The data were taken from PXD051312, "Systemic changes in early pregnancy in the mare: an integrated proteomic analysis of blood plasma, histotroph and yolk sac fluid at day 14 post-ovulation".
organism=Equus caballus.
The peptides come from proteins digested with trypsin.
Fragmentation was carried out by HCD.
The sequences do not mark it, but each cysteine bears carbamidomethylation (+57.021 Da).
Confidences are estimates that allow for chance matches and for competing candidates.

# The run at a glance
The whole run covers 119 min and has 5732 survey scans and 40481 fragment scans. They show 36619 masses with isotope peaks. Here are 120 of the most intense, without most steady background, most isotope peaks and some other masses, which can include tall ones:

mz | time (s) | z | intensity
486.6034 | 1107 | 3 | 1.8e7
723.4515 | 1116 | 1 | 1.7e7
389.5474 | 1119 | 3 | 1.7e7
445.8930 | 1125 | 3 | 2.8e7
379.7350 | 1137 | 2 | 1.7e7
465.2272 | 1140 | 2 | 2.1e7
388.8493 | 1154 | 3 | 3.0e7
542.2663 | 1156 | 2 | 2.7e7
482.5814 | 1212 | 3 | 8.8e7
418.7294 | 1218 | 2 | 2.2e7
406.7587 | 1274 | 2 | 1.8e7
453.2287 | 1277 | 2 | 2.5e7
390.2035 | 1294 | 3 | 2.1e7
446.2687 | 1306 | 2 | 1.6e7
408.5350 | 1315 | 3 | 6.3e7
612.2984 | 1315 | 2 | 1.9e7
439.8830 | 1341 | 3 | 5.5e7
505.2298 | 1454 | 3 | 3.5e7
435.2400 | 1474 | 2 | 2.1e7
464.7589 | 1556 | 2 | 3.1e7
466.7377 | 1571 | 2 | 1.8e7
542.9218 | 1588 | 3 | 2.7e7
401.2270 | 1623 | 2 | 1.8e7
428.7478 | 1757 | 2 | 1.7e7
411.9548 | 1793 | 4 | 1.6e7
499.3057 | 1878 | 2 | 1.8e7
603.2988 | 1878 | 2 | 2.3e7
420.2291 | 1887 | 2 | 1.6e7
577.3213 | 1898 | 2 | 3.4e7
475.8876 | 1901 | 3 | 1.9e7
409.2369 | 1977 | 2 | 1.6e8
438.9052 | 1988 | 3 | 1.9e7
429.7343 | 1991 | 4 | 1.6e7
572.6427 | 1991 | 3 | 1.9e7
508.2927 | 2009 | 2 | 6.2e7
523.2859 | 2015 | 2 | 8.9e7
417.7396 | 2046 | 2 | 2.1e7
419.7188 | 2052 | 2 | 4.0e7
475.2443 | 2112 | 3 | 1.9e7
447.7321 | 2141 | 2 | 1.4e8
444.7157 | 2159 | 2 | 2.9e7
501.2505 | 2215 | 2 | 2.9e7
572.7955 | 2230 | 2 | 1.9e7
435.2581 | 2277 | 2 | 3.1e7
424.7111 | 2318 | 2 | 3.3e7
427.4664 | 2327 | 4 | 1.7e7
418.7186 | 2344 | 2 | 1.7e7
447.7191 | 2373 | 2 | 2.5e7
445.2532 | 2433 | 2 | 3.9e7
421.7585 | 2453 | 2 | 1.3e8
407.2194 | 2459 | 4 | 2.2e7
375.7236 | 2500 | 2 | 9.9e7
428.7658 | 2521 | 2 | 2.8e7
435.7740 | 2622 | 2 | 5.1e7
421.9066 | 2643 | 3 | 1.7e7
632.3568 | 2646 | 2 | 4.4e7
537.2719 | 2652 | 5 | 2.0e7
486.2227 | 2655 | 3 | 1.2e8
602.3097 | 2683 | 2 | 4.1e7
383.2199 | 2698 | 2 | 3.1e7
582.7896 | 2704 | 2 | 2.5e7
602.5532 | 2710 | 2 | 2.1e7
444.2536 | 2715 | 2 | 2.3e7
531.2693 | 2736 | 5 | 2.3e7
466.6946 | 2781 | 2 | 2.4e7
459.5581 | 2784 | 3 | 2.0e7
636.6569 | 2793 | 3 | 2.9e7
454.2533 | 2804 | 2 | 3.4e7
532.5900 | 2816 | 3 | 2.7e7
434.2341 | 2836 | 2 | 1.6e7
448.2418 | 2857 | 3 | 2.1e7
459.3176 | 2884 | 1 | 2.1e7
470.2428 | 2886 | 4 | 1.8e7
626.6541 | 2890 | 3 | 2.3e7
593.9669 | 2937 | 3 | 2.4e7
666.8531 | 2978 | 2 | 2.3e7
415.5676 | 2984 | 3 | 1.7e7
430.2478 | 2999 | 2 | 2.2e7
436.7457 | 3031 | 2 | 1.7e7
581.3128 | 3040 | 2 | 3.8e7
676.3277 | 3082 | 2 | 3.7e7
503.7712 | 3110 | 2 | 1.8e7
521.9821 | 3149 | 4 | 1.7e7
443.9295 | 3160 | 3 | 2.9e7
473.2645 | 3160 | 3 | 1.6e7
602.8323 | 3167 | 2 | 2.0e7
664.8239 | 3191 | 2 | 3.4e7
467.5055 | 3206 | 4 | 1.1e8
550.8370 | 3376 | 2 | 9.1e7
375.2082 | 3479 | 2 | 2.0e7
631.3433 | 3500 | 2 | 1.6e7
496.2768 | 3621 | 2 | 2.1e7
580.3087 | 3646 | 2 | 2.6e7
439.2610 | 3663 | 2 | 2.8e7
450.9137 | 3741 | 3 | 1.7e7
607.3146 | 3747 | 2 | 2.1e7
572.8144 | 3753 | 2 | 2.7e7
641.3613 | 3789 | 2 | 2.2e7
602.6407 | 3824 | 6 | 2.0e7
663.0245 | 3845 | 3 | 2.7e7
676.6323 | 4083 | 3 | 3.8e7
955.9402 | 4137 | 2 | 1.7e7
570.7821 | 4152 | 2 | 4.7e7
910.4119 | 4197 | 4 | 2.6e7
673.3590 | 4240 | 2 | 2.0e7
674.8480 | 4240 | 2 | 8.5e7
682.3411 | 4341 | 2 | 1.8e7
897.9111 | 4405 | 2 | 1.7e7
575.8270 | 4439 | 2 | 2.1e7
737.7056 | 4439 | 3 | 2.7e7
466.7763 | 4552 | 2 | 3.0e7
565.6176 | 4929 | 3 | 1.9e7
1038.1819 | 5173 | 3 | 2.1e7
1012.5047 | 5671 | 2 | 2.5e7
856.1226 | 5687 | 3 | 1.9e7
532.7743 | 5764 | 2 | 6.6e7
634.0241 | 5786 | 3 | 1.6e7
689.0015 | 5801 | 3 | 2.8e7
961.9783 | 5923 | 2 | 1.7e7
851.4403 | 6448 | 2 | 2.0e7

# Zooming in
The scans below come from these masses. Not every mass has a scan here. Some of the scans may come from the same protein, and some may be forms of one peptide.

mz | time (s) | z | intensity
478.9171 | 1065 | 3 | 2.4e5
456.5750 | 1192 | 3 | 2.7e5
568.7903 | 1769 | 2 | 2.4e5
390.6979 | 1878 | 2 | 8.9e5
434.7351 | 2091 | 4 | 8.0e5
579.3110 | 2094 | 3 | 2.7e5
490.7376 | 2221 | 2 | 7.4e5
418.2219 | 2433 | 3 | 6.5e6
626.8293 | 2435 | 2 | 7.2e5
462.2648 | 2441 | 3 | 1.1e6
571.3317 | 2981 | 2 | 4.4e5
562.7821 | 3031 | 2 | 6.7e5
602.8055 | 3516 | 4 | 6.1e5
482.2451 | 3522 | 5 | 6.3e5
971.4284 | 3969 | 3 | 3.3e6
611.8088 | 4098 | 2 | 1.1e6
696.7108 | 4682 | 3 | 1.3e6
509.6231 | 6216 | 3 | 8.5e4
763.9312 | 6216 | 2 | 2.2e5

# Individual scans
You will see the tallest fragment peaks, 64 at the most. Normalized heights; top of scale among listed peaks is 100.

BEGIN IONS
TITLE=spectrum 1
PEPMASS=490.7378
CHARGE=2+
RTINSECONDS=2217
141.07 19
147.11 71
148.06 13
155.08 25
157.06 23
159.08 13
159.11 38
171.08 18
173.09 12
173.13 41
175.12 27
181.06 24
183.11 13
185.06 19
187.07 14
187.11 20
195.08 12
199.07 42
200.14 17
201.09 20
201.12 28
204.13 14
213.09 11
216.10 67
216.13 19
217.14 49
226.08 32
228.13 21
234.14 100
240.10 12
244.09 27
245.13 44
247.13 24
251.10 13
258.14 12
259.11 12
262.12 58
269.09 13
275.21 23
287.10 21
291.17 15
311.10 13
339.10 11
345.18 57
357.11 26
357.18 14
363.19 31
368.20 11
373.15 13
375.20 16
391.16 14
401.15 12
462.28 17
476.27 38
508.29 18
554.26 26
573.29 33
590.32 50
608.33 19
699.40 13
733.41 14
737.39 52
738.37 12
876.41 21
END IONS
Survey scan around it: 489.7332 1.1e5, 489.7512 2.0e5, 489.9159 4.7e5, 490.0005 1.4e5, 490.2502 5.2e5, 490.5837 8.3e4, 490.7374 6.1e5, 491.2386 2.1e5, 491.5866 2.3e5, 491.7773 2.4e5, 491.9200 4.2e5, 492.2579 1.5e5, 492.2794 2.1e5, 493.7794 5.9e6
Fragment assignments:
- 147.11: y1 +K
- 234.14: y2 +S
- 363.19: y3 +E
- 476.27: y4 +L
- 590.32: y5 +N
- 737.39: y6 +F
- 244.09: b2 +NE
- 391.16: b3 +F
- 216.13: y2-H2O
- 345.18: y3-H2O
- 573.29: y5-NH3
- 226.08: b2-H2O
- 373.15: b3-H2O
- 216.10: a2
- 357.18: internal-NLE
- 375.20: internal-FNL
Candidate peptides:
* NEFNLESK (99%)
Source protein: small monomeric GTPase (RAB11A, K9KCI9)

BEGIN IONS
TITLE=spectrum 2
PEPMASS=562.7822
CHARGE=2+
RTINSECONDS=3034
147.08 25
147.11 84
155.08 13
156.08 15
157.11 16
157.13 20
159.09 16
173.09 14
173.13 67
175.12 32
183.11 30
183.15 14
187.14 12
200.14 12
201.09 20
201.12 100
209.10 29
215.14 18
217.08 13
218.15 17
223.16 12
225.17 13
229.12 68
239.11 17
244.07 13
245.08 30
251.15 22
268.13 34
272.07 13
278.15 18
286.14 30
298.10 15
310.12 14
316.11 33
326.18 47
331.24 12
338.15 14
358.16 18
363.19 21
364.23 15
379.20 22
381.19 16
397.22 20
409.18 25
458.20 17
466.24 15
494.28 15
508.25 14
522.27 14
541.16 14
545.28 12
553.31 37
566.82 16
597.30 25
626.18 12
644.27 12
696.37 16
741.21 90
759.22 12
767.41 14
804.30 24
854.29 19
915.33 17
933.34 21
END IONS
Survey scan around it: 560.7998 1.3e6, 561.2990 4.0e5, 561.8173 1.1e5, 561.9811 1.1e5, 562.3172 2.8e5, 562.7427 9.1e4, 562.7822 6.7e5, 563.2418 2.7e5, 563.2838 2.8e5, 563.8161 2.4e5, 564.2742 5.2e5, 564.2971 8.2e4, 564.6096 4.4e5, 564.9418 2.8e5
Fragment assignments:
- 326.18: y3 +HLG
- 397.22: y4 +A
- 597.30: y6 +AE
- 696.37: y7 +V
- 767.41: y8 +A
- 229.12: b2 +LD
- 358.16: b3 +E
- 508.25: y5-H2O
- 201.12: a2
- 316.11: internal-DEA
- 338.15: internal-EAH
- 409.18: internal-AEAH
Candidate peptides:
* LDEAVAEAHLG (99%)
Source protein: adenosylhomocysteinase (LOC100069299, A0A3Q2HUY8)

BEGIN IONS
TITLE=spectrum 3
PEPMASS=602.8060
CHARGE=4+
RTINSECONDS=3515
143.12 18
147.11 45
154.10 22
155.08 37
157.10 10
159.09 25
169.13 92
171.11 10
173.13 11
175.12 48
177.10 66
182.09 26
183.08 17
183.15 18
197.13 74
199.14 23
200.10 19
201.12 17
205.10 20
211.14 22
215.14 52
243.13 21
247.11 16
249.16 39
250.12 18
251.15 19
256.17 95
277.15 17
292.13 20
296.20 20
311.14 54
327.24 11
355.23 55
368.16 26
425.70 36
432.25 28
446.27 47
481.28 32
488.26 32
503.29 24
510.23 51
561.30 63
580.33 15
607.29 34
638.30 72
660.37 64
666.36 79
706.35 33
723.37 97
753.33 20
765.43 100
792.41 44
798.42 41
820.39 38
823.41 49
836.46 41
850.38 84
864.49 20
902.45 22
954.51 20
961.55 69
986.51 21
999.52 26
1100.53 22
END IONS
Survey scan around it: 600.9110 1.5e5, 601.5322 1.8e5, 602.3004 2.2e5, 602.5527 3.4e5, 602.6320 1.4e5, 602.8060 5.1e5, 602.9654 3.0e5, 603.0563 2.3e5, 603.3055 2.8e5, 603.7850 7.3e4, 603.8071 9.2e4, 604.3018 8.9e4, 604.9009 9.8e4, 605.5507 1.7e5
Fragment assignments:
- 638.30: y4
- 753.33: y5 +D
- 850.38: y6 +P
- 425.70: y6++
- 902.45: y15++
- 200.10: b2 +QA
- 368.16: y5-H2O++
- 182.09: b2-H2O
- 183.08: b2-NH3
- 311.14: b3-NH3
- 706.35: b13-H2O++
Candidate peptides:
* QAQYLGVPRDGPFKPDHYRY at M+1 (90%)
Source protein: adenosylhomocysteinase (LOC100069299, A0A3Q2HUY8)

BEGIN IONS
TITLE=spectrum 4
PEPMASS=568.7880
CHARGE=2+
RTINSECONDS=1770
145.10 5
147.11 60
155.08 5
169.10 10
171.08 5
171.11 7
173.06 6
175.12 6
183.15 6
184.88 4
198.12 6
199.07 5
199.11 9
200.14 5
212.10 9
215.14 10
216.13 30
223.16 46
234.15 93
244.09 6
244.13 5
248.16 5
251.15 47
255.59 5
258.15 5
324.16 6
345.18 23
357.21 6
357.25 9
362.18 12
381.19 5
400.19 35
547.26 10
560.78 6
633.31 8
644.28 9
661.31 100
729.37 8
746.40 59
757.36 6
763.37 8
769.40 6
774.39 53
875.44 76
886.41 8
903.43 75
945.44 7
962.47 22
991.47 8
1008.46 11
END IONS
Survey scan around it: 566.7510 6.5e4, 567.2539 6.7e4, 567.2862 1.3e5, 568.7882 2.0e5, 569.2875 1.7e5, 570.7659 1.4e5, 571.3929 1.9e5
Against scan 1, the neutral mass is about 156.10 Da heavier. Shared peaks include that scan's y1 and y2. Shifted by that mass: scan 1's b2 to 400.19 (b3 here), b3 to 547.26 (b4 here).
Fragment assignments:
- 147.11: y1 +K
- 234.15: y2 +S
- 400.19: b3 +RNE
- 547.26: b4 +F
- 661.31: b5 +N
- 774.39: b6 +L
- 903.43: b7 +E
- 216.13: y2-H2O
- 345.18: y3-H2O
- 644.28: b5-NH3
- 757.36: b6-NH3
- 886.41: b7-NH3
- 633.31: a5
- 746.40: a6
- 875.44: a7
- 244.09: internal-NE
Candidate peptides:
* RNEFNLESK (99%)
Source protein: small monomeric GTPase (RAB11A, K9KCI9)

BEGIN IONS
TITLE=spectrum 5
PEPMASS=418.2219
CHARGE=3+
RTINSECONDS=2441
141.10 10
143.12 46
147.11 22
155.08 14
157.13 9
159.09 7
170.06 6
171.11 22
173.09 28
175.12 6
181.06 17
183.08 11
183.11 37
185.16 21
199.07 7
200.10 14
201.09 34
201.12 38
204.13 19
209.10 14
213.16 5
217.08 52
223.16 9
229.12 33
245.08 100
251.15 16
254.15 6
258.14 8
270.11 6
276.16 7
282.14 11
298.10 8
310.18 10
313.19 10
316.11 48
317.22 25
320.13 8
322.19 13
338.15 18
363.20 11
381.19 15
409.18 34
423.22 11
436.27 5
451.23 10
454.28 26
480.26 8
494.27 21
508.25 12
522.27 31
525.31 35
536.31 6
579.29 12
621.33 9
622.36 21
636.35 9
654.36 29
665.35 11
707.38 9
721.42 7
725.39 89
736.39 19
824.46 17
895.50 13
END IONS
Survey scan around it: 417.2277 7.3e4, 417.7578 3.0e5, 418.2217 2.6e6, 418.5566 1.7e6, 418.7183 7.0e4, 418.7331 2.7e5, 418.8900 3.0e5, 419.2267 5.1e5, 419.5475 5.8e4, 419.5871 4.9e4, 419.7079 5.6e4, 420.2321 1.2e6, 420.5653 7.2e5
Against scan 2, the neutral mass is about 128.09 Da heavier. Recurring here: that scan's b2. Moved by the same mass: that scan's y3 to 454.28 (y4 here), y4 to 525.31 (y5 here), y6 to 725.39 (y7 here), y7 to 824.46 (y8 here), y8 to 895.50 (y9 here).
Fragment assignments:
- 147.11: y1 +K
- 204.13: y2 +G
- 317.22: y3 +L
- 454.28: y4 +H
- 525.31: y5 +A
- 654.36: y6 +E
- 725.39: y7 +A
- 363.20: y7++
- 824.46: y8 +V
- 895.50: y9 +A
- 229.12: b2 +LD
- 436.27: y4-H2O
- 636.35: y6-H2O
- 707.38: y7-H2O
- 201.12: a2
- 298.10: internal-DEA-H2O
- 316.11: internal-DEA
- 320.13: internal-EAH-H2O
- 322.19: internal-AHL
- 338.15: internal-EAH
- 409.18: internal-AEAH
- 451.23: internal-EAHL
Candidate peptides:
* LDEAVAEAHLGK (99%)
Source protein: adenosylhomocysteinase (LOC100069299, A0A3Q2HUY8)

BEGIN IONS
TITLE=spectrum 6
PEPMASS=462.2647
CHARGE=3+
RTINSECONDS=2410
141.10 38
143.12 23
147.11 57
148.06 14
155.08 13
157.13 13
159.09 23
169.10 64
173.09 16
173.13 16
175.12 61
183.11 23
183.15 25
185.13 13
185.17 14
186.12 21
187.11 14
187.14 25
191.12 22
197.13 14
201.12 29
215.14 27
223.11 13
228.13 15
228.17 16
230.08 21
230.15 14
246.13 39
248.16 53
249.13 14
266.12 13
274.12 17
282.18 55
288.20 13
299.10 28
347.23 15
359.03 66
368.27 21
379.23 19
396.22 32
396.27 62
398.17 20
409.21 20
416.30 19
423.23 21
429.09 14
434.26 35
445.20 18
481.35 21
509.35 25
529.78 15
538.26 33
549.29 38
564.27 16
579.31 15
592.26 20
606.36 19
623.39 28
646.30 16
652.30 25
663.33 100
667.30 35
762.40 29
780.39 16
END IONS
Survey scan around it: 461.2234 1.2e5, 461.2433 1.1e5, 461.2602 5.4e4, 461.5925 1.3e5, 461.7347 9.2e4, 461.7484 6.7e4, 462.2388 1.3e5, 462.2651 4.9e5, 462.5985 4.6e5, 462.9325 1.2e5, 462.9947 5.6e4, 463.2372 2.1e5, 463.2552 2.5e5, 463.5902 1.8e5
Fragment assignments:
- 147.11: y1 +K
- 248.16: y2 +T
- 347.23: y3 +V
- 434.26: y4 +S
- 549.29: y5 +D
- 663.33: y6 +N
- 762.40: y7 +V
- 579.31: y11++
- 228.17: b2 +KV
- 509.35: b5 +PAI
- 623.39: b6 +N
- 230.15: y2-H2O
- 646.30: y6-NH3
- 379.23: b4-NH3
- 606.36: b6-NH3
- 481.35: a5
- 282.18: internal-PAI
- 396.22: internal-PAIN
Candidate peptides:
* KVPAINVNDSVTK (99%)
Source protein: adenosylhomocysteinase (LOC100069299, A0A3Q2HUY8)

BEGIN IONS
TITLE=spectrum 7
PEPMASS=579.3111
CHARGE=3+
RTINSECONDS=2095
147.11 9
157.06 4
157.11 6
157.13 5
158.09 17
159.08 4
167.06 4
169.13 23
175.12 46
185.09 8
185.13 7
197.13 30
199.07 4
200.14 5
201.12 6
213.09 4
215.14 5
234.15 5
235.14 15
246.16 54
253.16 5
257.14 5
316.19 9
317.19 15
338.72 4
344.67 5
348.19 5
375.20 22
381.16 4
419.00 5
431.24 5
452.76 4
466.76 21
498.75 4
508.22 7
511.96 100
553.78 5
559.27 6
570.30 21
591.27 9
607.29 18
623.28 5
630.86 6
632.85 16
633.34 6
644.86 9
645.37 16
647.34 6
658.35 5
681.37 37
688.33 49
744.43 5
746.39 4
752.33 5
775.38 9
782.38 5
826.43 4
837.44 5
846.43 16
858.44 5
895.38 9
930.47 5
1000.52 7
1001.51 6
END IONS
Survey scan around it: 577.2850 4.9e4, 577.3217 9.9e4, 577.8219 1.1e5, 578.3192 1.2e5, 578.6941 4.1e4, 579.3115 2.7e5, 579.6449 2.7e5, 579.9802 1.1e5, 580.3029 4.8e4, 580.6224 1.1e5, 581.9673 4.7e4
Fragment assignments:
- 175.12: y1 +R
- 246.16: y2 +A
- 375.20: y3 +E
- 591.27: y5 +TD
- 688.33: y6 +P
- 344.67: y6++
- 858.44: y8 +AV
- 632.85: y11++ +HLR
- 511.96: y13+++ +LR
- 681.37: b12++
- 157.11: y1-H2O
- 158.09: y1-NH3
- 431.24: b7-NH3++
- 466.76: b8-NH3++
Candidate peptides:
* SDLRHLRAVPTDEAR (99%)
Source protein: small monomeric GTPase (RAB11A, K9KCI9)

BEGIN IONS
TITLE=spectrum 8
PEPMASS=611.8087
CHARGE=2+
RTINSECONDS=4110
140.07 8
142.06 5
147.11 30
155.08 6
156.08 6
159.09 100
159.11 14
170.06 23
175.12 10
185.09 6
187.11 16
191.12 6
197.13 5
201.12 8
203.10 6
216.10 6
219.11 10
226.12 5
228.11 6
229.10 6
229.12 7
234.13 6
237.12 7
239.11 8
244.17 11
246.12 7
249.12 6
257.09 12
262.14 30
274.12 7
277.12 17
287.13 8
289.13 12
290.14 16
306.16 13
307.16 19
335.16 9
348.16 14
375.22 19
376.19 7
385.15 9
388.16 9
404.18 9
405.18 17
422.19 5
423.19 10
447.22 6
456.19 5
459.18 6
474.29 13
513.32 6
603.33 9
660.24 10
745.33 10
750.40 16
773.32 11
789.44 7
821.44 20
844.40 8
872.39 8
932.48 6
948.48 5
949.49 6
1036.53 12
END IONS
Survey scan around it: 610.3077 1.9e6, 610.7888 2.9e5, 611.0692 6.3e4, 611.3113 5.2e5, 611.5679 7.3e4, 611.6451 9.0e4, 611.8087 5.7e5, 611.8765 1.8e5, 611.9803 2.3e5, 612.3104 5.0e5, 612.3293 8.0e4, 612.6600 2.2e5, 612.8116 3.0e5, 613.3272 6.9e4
Fragment assignments:
- 147.11: y1 +K
- 262.14: y2 +D
- 375.22: y3 +L
- 474.29: y4 +V
- 603.33: y5 +E
- 750.40: y6 +F
- 821.44: y7 +A
- 949.49: y8 +Q
- 1036.53: y9 +S
- 274.12: b2 +WS
- 932.48: y8-NH3
- 385.15: b3-NH3
- 456.19: b4-NH3
- 246.12: a2
- 287.13: internal-SQA
- 348.16: internal-AFE
- 376.19: internal-FEV
- 447.22: internal-AFEV
- 159.09: imm(W)
Candidate peptides:
* WSQAFEVLDK (99%)
Source protein: Probable serine carboxypeptidase CPVL (CPVL, F6R5V4)

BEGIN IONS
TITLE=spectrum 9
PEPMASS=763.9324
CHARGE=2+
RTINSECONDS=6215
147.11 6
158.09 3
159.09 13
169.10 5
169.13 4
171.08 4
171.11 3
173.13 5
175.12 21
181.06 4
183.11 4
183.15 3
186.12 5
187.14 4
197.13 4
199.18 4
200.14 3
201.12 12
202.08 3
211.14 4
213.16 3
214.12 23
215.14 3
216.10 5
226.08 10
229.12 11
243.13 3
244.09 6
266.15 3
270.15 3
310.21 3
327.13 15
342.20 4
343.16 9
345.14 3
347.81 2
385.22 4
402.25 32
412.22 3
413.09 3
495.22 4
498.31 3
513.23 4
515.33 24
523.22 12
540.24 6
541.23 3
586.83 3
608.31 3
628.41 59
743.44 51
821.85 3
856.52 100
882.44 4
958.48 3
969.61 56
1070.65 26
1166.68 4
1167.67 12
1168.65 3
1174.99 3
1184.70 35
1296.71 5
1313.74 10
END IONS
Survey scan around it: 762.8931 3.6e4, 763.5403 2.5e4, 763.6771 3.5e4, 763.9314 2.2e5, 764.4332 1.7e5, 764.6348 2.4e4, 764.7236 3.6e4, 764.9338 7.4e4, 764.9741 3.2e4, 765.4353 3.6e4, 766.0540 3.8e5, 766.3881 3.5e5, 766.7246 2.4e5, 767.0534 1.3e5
Fragment assignments:
- 175.12: y1 +R
- 402.25: y4 +GGL
- 515.33: y5 +L
- 628.41: y6 +I
- 743.44: y7 +D
- 856.52: y8 +L
- 969.61: y9 +I
- 1070.65: y10 +T
- 1184.70: y11 +N
- 1313.74: y12 +E
- 214.12: b3 +GGV
- 343.16: b4 +E
- 158.09: y1-NH3
- 385.22: y4-NH3
- 498.31: y5-NH3
- 1166.68: y11-H2O
- 1167.67: y11-NH3
- 1296.71: y12-NH3
- 540.24: b6-H2O
- 541.23: b6-NH3
- 186.12: a3
- 171.11: internal-LG
- 187.14: internal-TI-CO
- 197.13: internal-TI-H2O
- 201.12: internal-VE-CO
- 215.14: internal-TI
- 216.10: internal-NT
- 226.08: internal-EN-H2O
- 229.12: internal-VE
- 244.09: internal-EN
- 327.13: internal-ENT-H2O
- 342.20: internal-ILD
- 345.14: internal-ENT
Candidate peptides:
* GGVENTILDILGGLR (99%)
Source protein: GMP reductase (GMPR, A0A9L0RU19)

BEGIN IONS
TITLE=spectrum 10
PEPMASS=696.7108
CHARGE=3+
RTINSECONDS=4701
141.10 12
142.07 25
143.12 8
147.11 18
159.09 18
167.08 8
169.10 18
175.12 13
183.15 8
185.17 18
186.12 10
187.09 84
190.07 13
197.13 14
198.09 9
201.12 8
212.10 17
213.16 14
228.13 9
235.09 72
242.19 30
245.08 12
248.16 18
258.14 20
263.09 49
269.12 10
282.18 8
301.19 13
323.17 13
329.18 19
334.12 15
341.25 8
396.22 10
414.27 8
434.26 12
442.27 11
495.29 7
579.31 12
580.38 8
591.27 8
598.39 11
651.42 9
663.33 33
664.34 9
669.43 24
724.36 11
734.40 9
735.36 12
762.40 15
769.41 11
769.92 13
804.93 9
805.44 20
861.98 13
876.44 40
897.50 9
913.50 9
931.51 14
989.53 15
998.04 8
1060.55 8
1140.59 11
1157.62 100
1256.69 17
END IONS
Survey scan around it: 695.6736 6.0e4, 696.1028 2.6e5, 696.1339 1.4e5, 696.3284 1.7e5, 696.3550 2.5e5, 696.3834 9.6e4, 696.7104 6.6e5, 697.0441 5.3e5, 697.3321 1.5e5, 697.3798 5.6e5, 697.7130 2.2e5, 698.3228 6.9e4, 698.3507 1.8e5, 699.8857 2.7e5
Relative to scan 6, this peptide measures about 703.34 Da heavier. Shared peaks include that scan's y1, y2, y4, y6, y7 and y11++. Moved by the same mass: that scan's b2 to 931.51 (b9 here).
Fragment assignments:
- 147.11: y1 +K
- 248.16: y2 +T
- 434.26: y4 +SV
- 663.33: y6 +ND
- 762.40: y7 +V
- 876.44: y8 +N
- 989.53: y9 +I
- 1060.55: y10 +A
- 1157.62: y11 +P
- 579.31: y11++
- 1256.69: y12 +V
- 263.09: b2 +MM
- 334.12: b3 +A
- 591.27: b6 +SGI
- 931.51: b9 +LKV
- 1140.59: y11-NH3
- 245.08: b2-H2O
- 235.09: a2
- 141.10: internal-PA-CO
- 169.10: internal-PA
- 197.13: internal-VP
- 201.12: internal-VT
- 228.13: internal-IN
- 242.19: internal-LK
- 258.14: internal-SGI
- 282.18: internal-PAI
- 329.18: internal-ASGI
- 341.25: internal-LKV
- 396.22: internal-PAIN
- 495.29: internal-PAINV
Candidate peptides:
* MMASGILKVPAINVNDSVTK (99%)
Source protein: adenosylhomocysteinase (LOC100069299, A0A3Q2HUY8)

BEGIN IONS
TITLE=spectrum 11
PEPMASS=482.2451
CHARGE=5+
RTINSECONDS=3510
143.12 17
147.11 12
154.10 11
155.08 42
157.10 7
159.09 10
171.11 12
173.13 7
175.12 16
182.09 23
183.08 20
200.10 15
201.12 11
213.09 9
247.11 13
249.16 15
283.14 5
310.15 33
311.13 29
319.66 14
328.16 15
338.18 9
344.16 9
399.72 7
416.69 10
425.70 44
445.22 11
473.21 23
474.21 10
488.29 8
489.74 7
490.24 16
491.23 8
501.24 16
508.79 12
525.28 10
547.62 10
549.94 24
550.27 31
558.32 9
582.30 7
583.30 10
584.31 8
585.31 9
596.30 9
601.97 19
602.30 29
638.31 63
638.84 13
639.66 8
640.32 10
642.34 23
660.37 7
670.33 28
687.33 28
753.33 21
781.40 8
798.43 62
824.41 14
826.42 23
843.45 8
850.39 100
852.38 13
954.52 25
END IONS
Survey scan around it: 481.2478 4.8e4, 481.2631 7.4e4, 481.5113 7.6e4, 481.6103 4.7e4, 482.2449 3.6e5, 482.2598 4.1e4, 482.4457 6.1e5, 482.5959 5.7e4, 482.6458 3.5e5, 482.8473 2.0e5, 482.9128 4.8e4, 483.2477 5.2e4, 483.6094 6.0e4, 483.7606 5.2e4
Fragment assignments:
- 338.18: y2 +RY
- 501.24: y3 +Y
- 638.31: y4 +H
- 319.66: y4++
- 753.33: y5 +D
- 850.39: y6 +P
- 425.70: y6++
- 489.74: y7++ +K
- 640.32: y10++ +GPF
- 824.41: y13++ +PRD
- 549.94: y13+++
- 601.97: y15+++ +GV
- 639.66: y16+++ +L
- 200.10: b2 +QA
- 328.16: b3 +Q
- 491.23: b4 +Y
- 416.69: y6-H2O++
- 182.09: b2-H2O
- 183.08: b2-NH3
- 310.15: b3-H2O
- 311.13: b3-NH3
- 473.21: b4-H2O
- 143.12: internal-LG-CO
- 155.08: internal-GP
- 157.10: internal-GV
- 171.11: internal-LG
- 213.09: internal-PD
- 670.33: internal-PRDGPF
- 550.27: y13+++ 13C
- 602.30: y15+++ 13C
Candidate peptides:
* QAQYLGVPRDGPFKPDHYRY (99%)
Source protein: adenosylhomocysteinase (LOC100069299, A0A3Q2HUY8)

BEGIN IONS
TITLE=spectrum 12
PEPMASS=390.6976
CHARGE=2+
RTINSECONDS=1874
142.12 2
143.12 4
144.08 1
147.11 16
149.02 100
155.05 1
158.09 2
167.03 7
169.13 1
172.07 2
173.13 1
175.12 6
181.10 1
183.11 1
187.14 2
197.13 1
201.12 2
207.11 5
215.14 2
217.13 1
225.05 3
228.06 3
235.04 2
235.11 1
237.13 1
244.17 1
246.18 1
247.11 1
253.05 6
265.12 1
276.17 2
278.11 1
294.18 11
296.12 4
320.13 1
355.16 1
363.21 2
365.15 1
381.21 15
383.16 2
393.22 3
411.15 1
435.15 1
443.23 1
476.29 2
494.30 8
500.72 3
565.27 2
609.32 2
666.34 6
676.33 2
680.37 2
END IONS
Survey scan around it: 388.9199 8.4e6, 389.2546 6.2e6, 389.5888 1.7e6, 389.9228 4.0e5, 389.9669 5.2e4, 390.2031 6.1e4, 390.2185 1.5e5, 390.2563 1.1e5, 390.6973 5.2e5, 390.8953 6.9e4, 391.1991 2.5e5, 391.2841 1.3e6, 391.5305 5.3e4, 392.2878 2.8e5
Fragment assignments:
- 147.11: y1 +K
- 294.18: y2 +F
- 381.21: y3 +S
- 494.30: y4 +L
- 609.32: y5 +D
- 666.34: y6 +G
- 172.07: b2 +NG
- 276.17: y2-H2O
- 476.29: y4-H2O
- 155.05: b2-NH3
- 383.16: b4-NH3
- 144.08: a2
Candidate peptides:
* NGDLSFK (99%)
Source protein: Glucosamine-6-phosphate isomerase (GNPDA1, A0A9L0SZQ7)

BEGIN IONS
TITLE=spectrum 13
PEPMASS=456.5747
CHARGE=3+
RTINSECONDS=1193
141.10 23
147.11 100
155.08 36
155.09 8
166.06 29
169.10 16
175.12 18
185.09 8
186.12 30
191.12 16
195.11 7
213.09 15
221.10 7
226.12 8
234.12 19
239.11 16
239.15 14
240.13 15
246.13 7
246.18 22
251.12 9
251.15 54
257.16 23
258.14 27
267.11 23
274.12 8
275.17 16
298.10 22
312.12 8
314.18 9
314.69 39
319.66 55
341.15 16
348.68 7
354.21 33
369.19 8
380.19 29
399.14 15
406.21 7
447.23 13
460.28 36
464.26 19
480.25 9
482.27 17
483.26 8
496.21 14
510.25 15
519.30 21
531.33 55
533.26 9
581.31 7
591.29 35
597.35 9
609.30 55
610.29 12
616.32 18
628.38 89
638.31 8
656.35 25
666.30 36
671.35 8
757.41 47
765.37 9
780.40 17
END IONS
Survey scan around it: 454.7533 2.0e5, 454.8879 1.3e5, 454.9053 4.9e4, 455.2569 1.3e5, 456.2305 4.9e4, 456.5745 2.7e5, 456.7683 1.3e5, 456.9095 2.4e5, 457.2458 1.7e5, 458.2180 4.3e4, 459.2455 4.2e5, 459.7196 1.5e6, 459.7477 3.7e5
Fragment assignments:
- 147.11: y1 +K
- 275.17: y2 +Q
- 460.28: y4 +GK
- 531.33: y5 +A
- 628.38: y6 +P
- 314.69: y6++
- 251.15: b2 +IH
- 380.19: b3 +E
- 226.12: b4++ +A
- 609.30: b6 +TG
- 257.16: y2-H2O
- 258.14: y2-NH3
- 591.29: b6-H2O
- 581.31: a6
- 314.18: internal-GKQ
- 354.21: internal-PAGK
- 482.27: internal-PAGKQ
Candidate peptides:
* IHEATGMPAGKQK (99%)
Source protein: Splicing factor 3A subunit 1 (SF3A1, A0A9L0TAP9)

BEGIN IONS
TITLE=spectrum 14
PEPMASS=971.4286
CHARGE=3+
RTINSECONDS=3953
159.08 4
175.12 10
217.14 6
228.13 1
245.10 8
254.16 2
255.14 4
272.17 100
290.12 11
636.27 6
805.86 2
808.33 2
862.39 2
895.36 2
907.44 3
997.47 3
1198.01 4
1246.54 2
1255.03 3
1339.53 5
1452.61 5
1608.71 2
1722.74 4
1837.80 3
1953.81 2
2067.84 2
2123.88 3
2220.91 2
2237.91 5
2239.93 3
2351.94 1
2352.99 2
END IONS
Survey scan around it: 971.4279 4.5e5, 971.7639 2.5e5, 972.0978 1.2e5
Fragment assignments: no assignments
Candidate peptides: no confident match

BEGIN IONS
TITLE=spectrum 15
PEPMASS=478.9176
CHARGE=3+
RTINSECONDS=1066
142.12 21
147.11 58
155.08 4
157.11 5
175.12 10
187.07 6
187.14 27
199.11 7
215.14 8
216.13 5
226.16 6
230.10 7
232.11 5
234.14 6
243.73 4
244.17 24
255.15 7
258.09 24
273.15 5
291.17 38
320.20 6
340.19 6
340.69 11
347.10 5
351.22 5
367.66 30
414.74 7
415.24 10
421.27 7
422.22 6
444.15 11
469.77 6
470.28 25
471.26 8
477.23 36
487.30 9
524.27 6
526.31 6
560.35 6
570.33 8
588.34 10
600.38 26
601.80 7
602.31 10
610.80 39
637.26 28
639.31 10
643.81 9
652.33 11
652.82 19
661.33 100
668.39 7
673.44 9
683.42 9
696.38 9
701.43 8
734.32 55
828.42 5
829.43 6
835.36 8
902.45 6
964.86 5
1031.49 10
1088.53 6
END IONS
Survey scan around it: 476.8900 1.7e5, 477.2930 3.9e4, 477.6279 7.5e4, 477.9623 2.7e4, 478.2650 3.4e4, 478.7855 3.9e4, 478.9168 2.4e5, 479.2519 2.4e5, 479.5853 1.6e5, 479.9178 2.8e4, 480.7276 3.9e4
Fragment assignments:
- 147.11: y1 +K
- 234.14: y2 +S
- 291.17: y3 +G
- 477.23: y5 +GE
- 637.26: y6 +C
- 734.32: y7 +P
- 367.66: y7++
- 835.36: y8 +T
- 610.80: y11++ +TRK
- 661.33: y12++ +T
- 215.14: b2 +IT
- 600.38: b5 +TRK
- 701.43: b6 +T
- 351.22: b6++
- 216.13: y2-H2O
- 273.15: y3-H2O
- 601.80: y11-H2O++
- 652.33: y12-H2O++
- 652.82: y12-NH3++
- 683.42: b6-H2O
- 187.14: a2
- 673.44: a6
- 187.07: internal-GE
- 199.11: internal-TP
- 230.10: internal-PC-CO
- 258.09: internal-PC
- 347.10: internal-CGE
- 444.15: internal-PCGE
- 487.30: internal-TTRK
Candidate peptides:
* ITTRKTPCGEGSK (99%)
Source protein: Small ribosomal subunit protein uS10 (RPS20, F6RX11)

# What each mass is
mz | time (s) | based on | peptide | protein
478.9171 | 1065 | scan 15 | ITTRKTPCGEGSK | RPS20
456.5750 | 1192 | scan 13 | IHEATGMPAGKQK | SF3A1
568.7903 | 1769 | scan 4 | RNEFNLESK | RAB11A
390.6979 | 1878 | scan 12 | NGDLSFK | GNPDA1
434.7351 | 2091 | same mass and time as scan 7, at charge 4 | SDLRHLRAVPTDEAR | RAB11A
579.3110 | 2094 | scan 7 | SDLRHLRAVPTDEAR | RAB11A
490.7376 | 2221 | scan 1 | NEFNLESK | RAB11A
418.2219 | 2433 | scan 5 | LDEAVAEAHLGK | adenosylhomocysteinase (A0A3Q2HUY8)
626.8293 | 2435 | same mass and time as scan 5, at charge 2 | LDEAVAEAHLGK | adenosylhomocysteinase (A0A3Q2HUY8)
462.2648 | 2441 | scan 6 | KVPAINVNDSVTK | adenosylhomocysteinase (A0A3Q2HUY8)
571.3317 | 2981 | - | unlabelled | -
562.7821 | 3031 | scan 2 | LDEAVAEAHLG | adenosylhomocysteinase (A0A3Q2HUY8)
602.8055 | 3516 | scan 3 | QAQYLGVPRDGPFKPDHYRY at M+1 | adenosylhomocysteinase (A0A3Q2HUY8)
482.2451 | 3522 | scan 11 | QAQYLGVPRDGPFKPDHYRY | adenosylhomocysteinase (A0A3Q2HUY8)
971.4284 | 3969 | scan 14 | unlabelled | -
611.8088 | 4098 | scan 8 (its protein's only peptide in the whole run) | WSQAFEVLDK | CPVL (rests on one peptide)
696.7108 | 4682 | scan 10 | MMASGILKVPAINVNDSVTK | adenosylhomocysteinase (A0A3Q2HUY8)
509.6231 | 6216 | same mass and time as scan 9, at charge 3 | GGVENTILDILGGLR | GMPR
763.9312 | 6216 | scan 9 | GGVENTILDILGGLR | GMPR

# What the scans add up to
- Scans 1, 4 and 7: 3 peptides of small monomeric GTPase (RAB11A, K9KCI9). These scans cover residues 33-41 and 126-140 of its 275 residues.
- Scans 2, 3, 5, 6, 10 and 11: 5 peptides of adenosylhomocysteinase (LOC100069299, A0A3Q2HUY8). These scans cover residues 139-158, 362-373 and 385-404 of its 404 residues.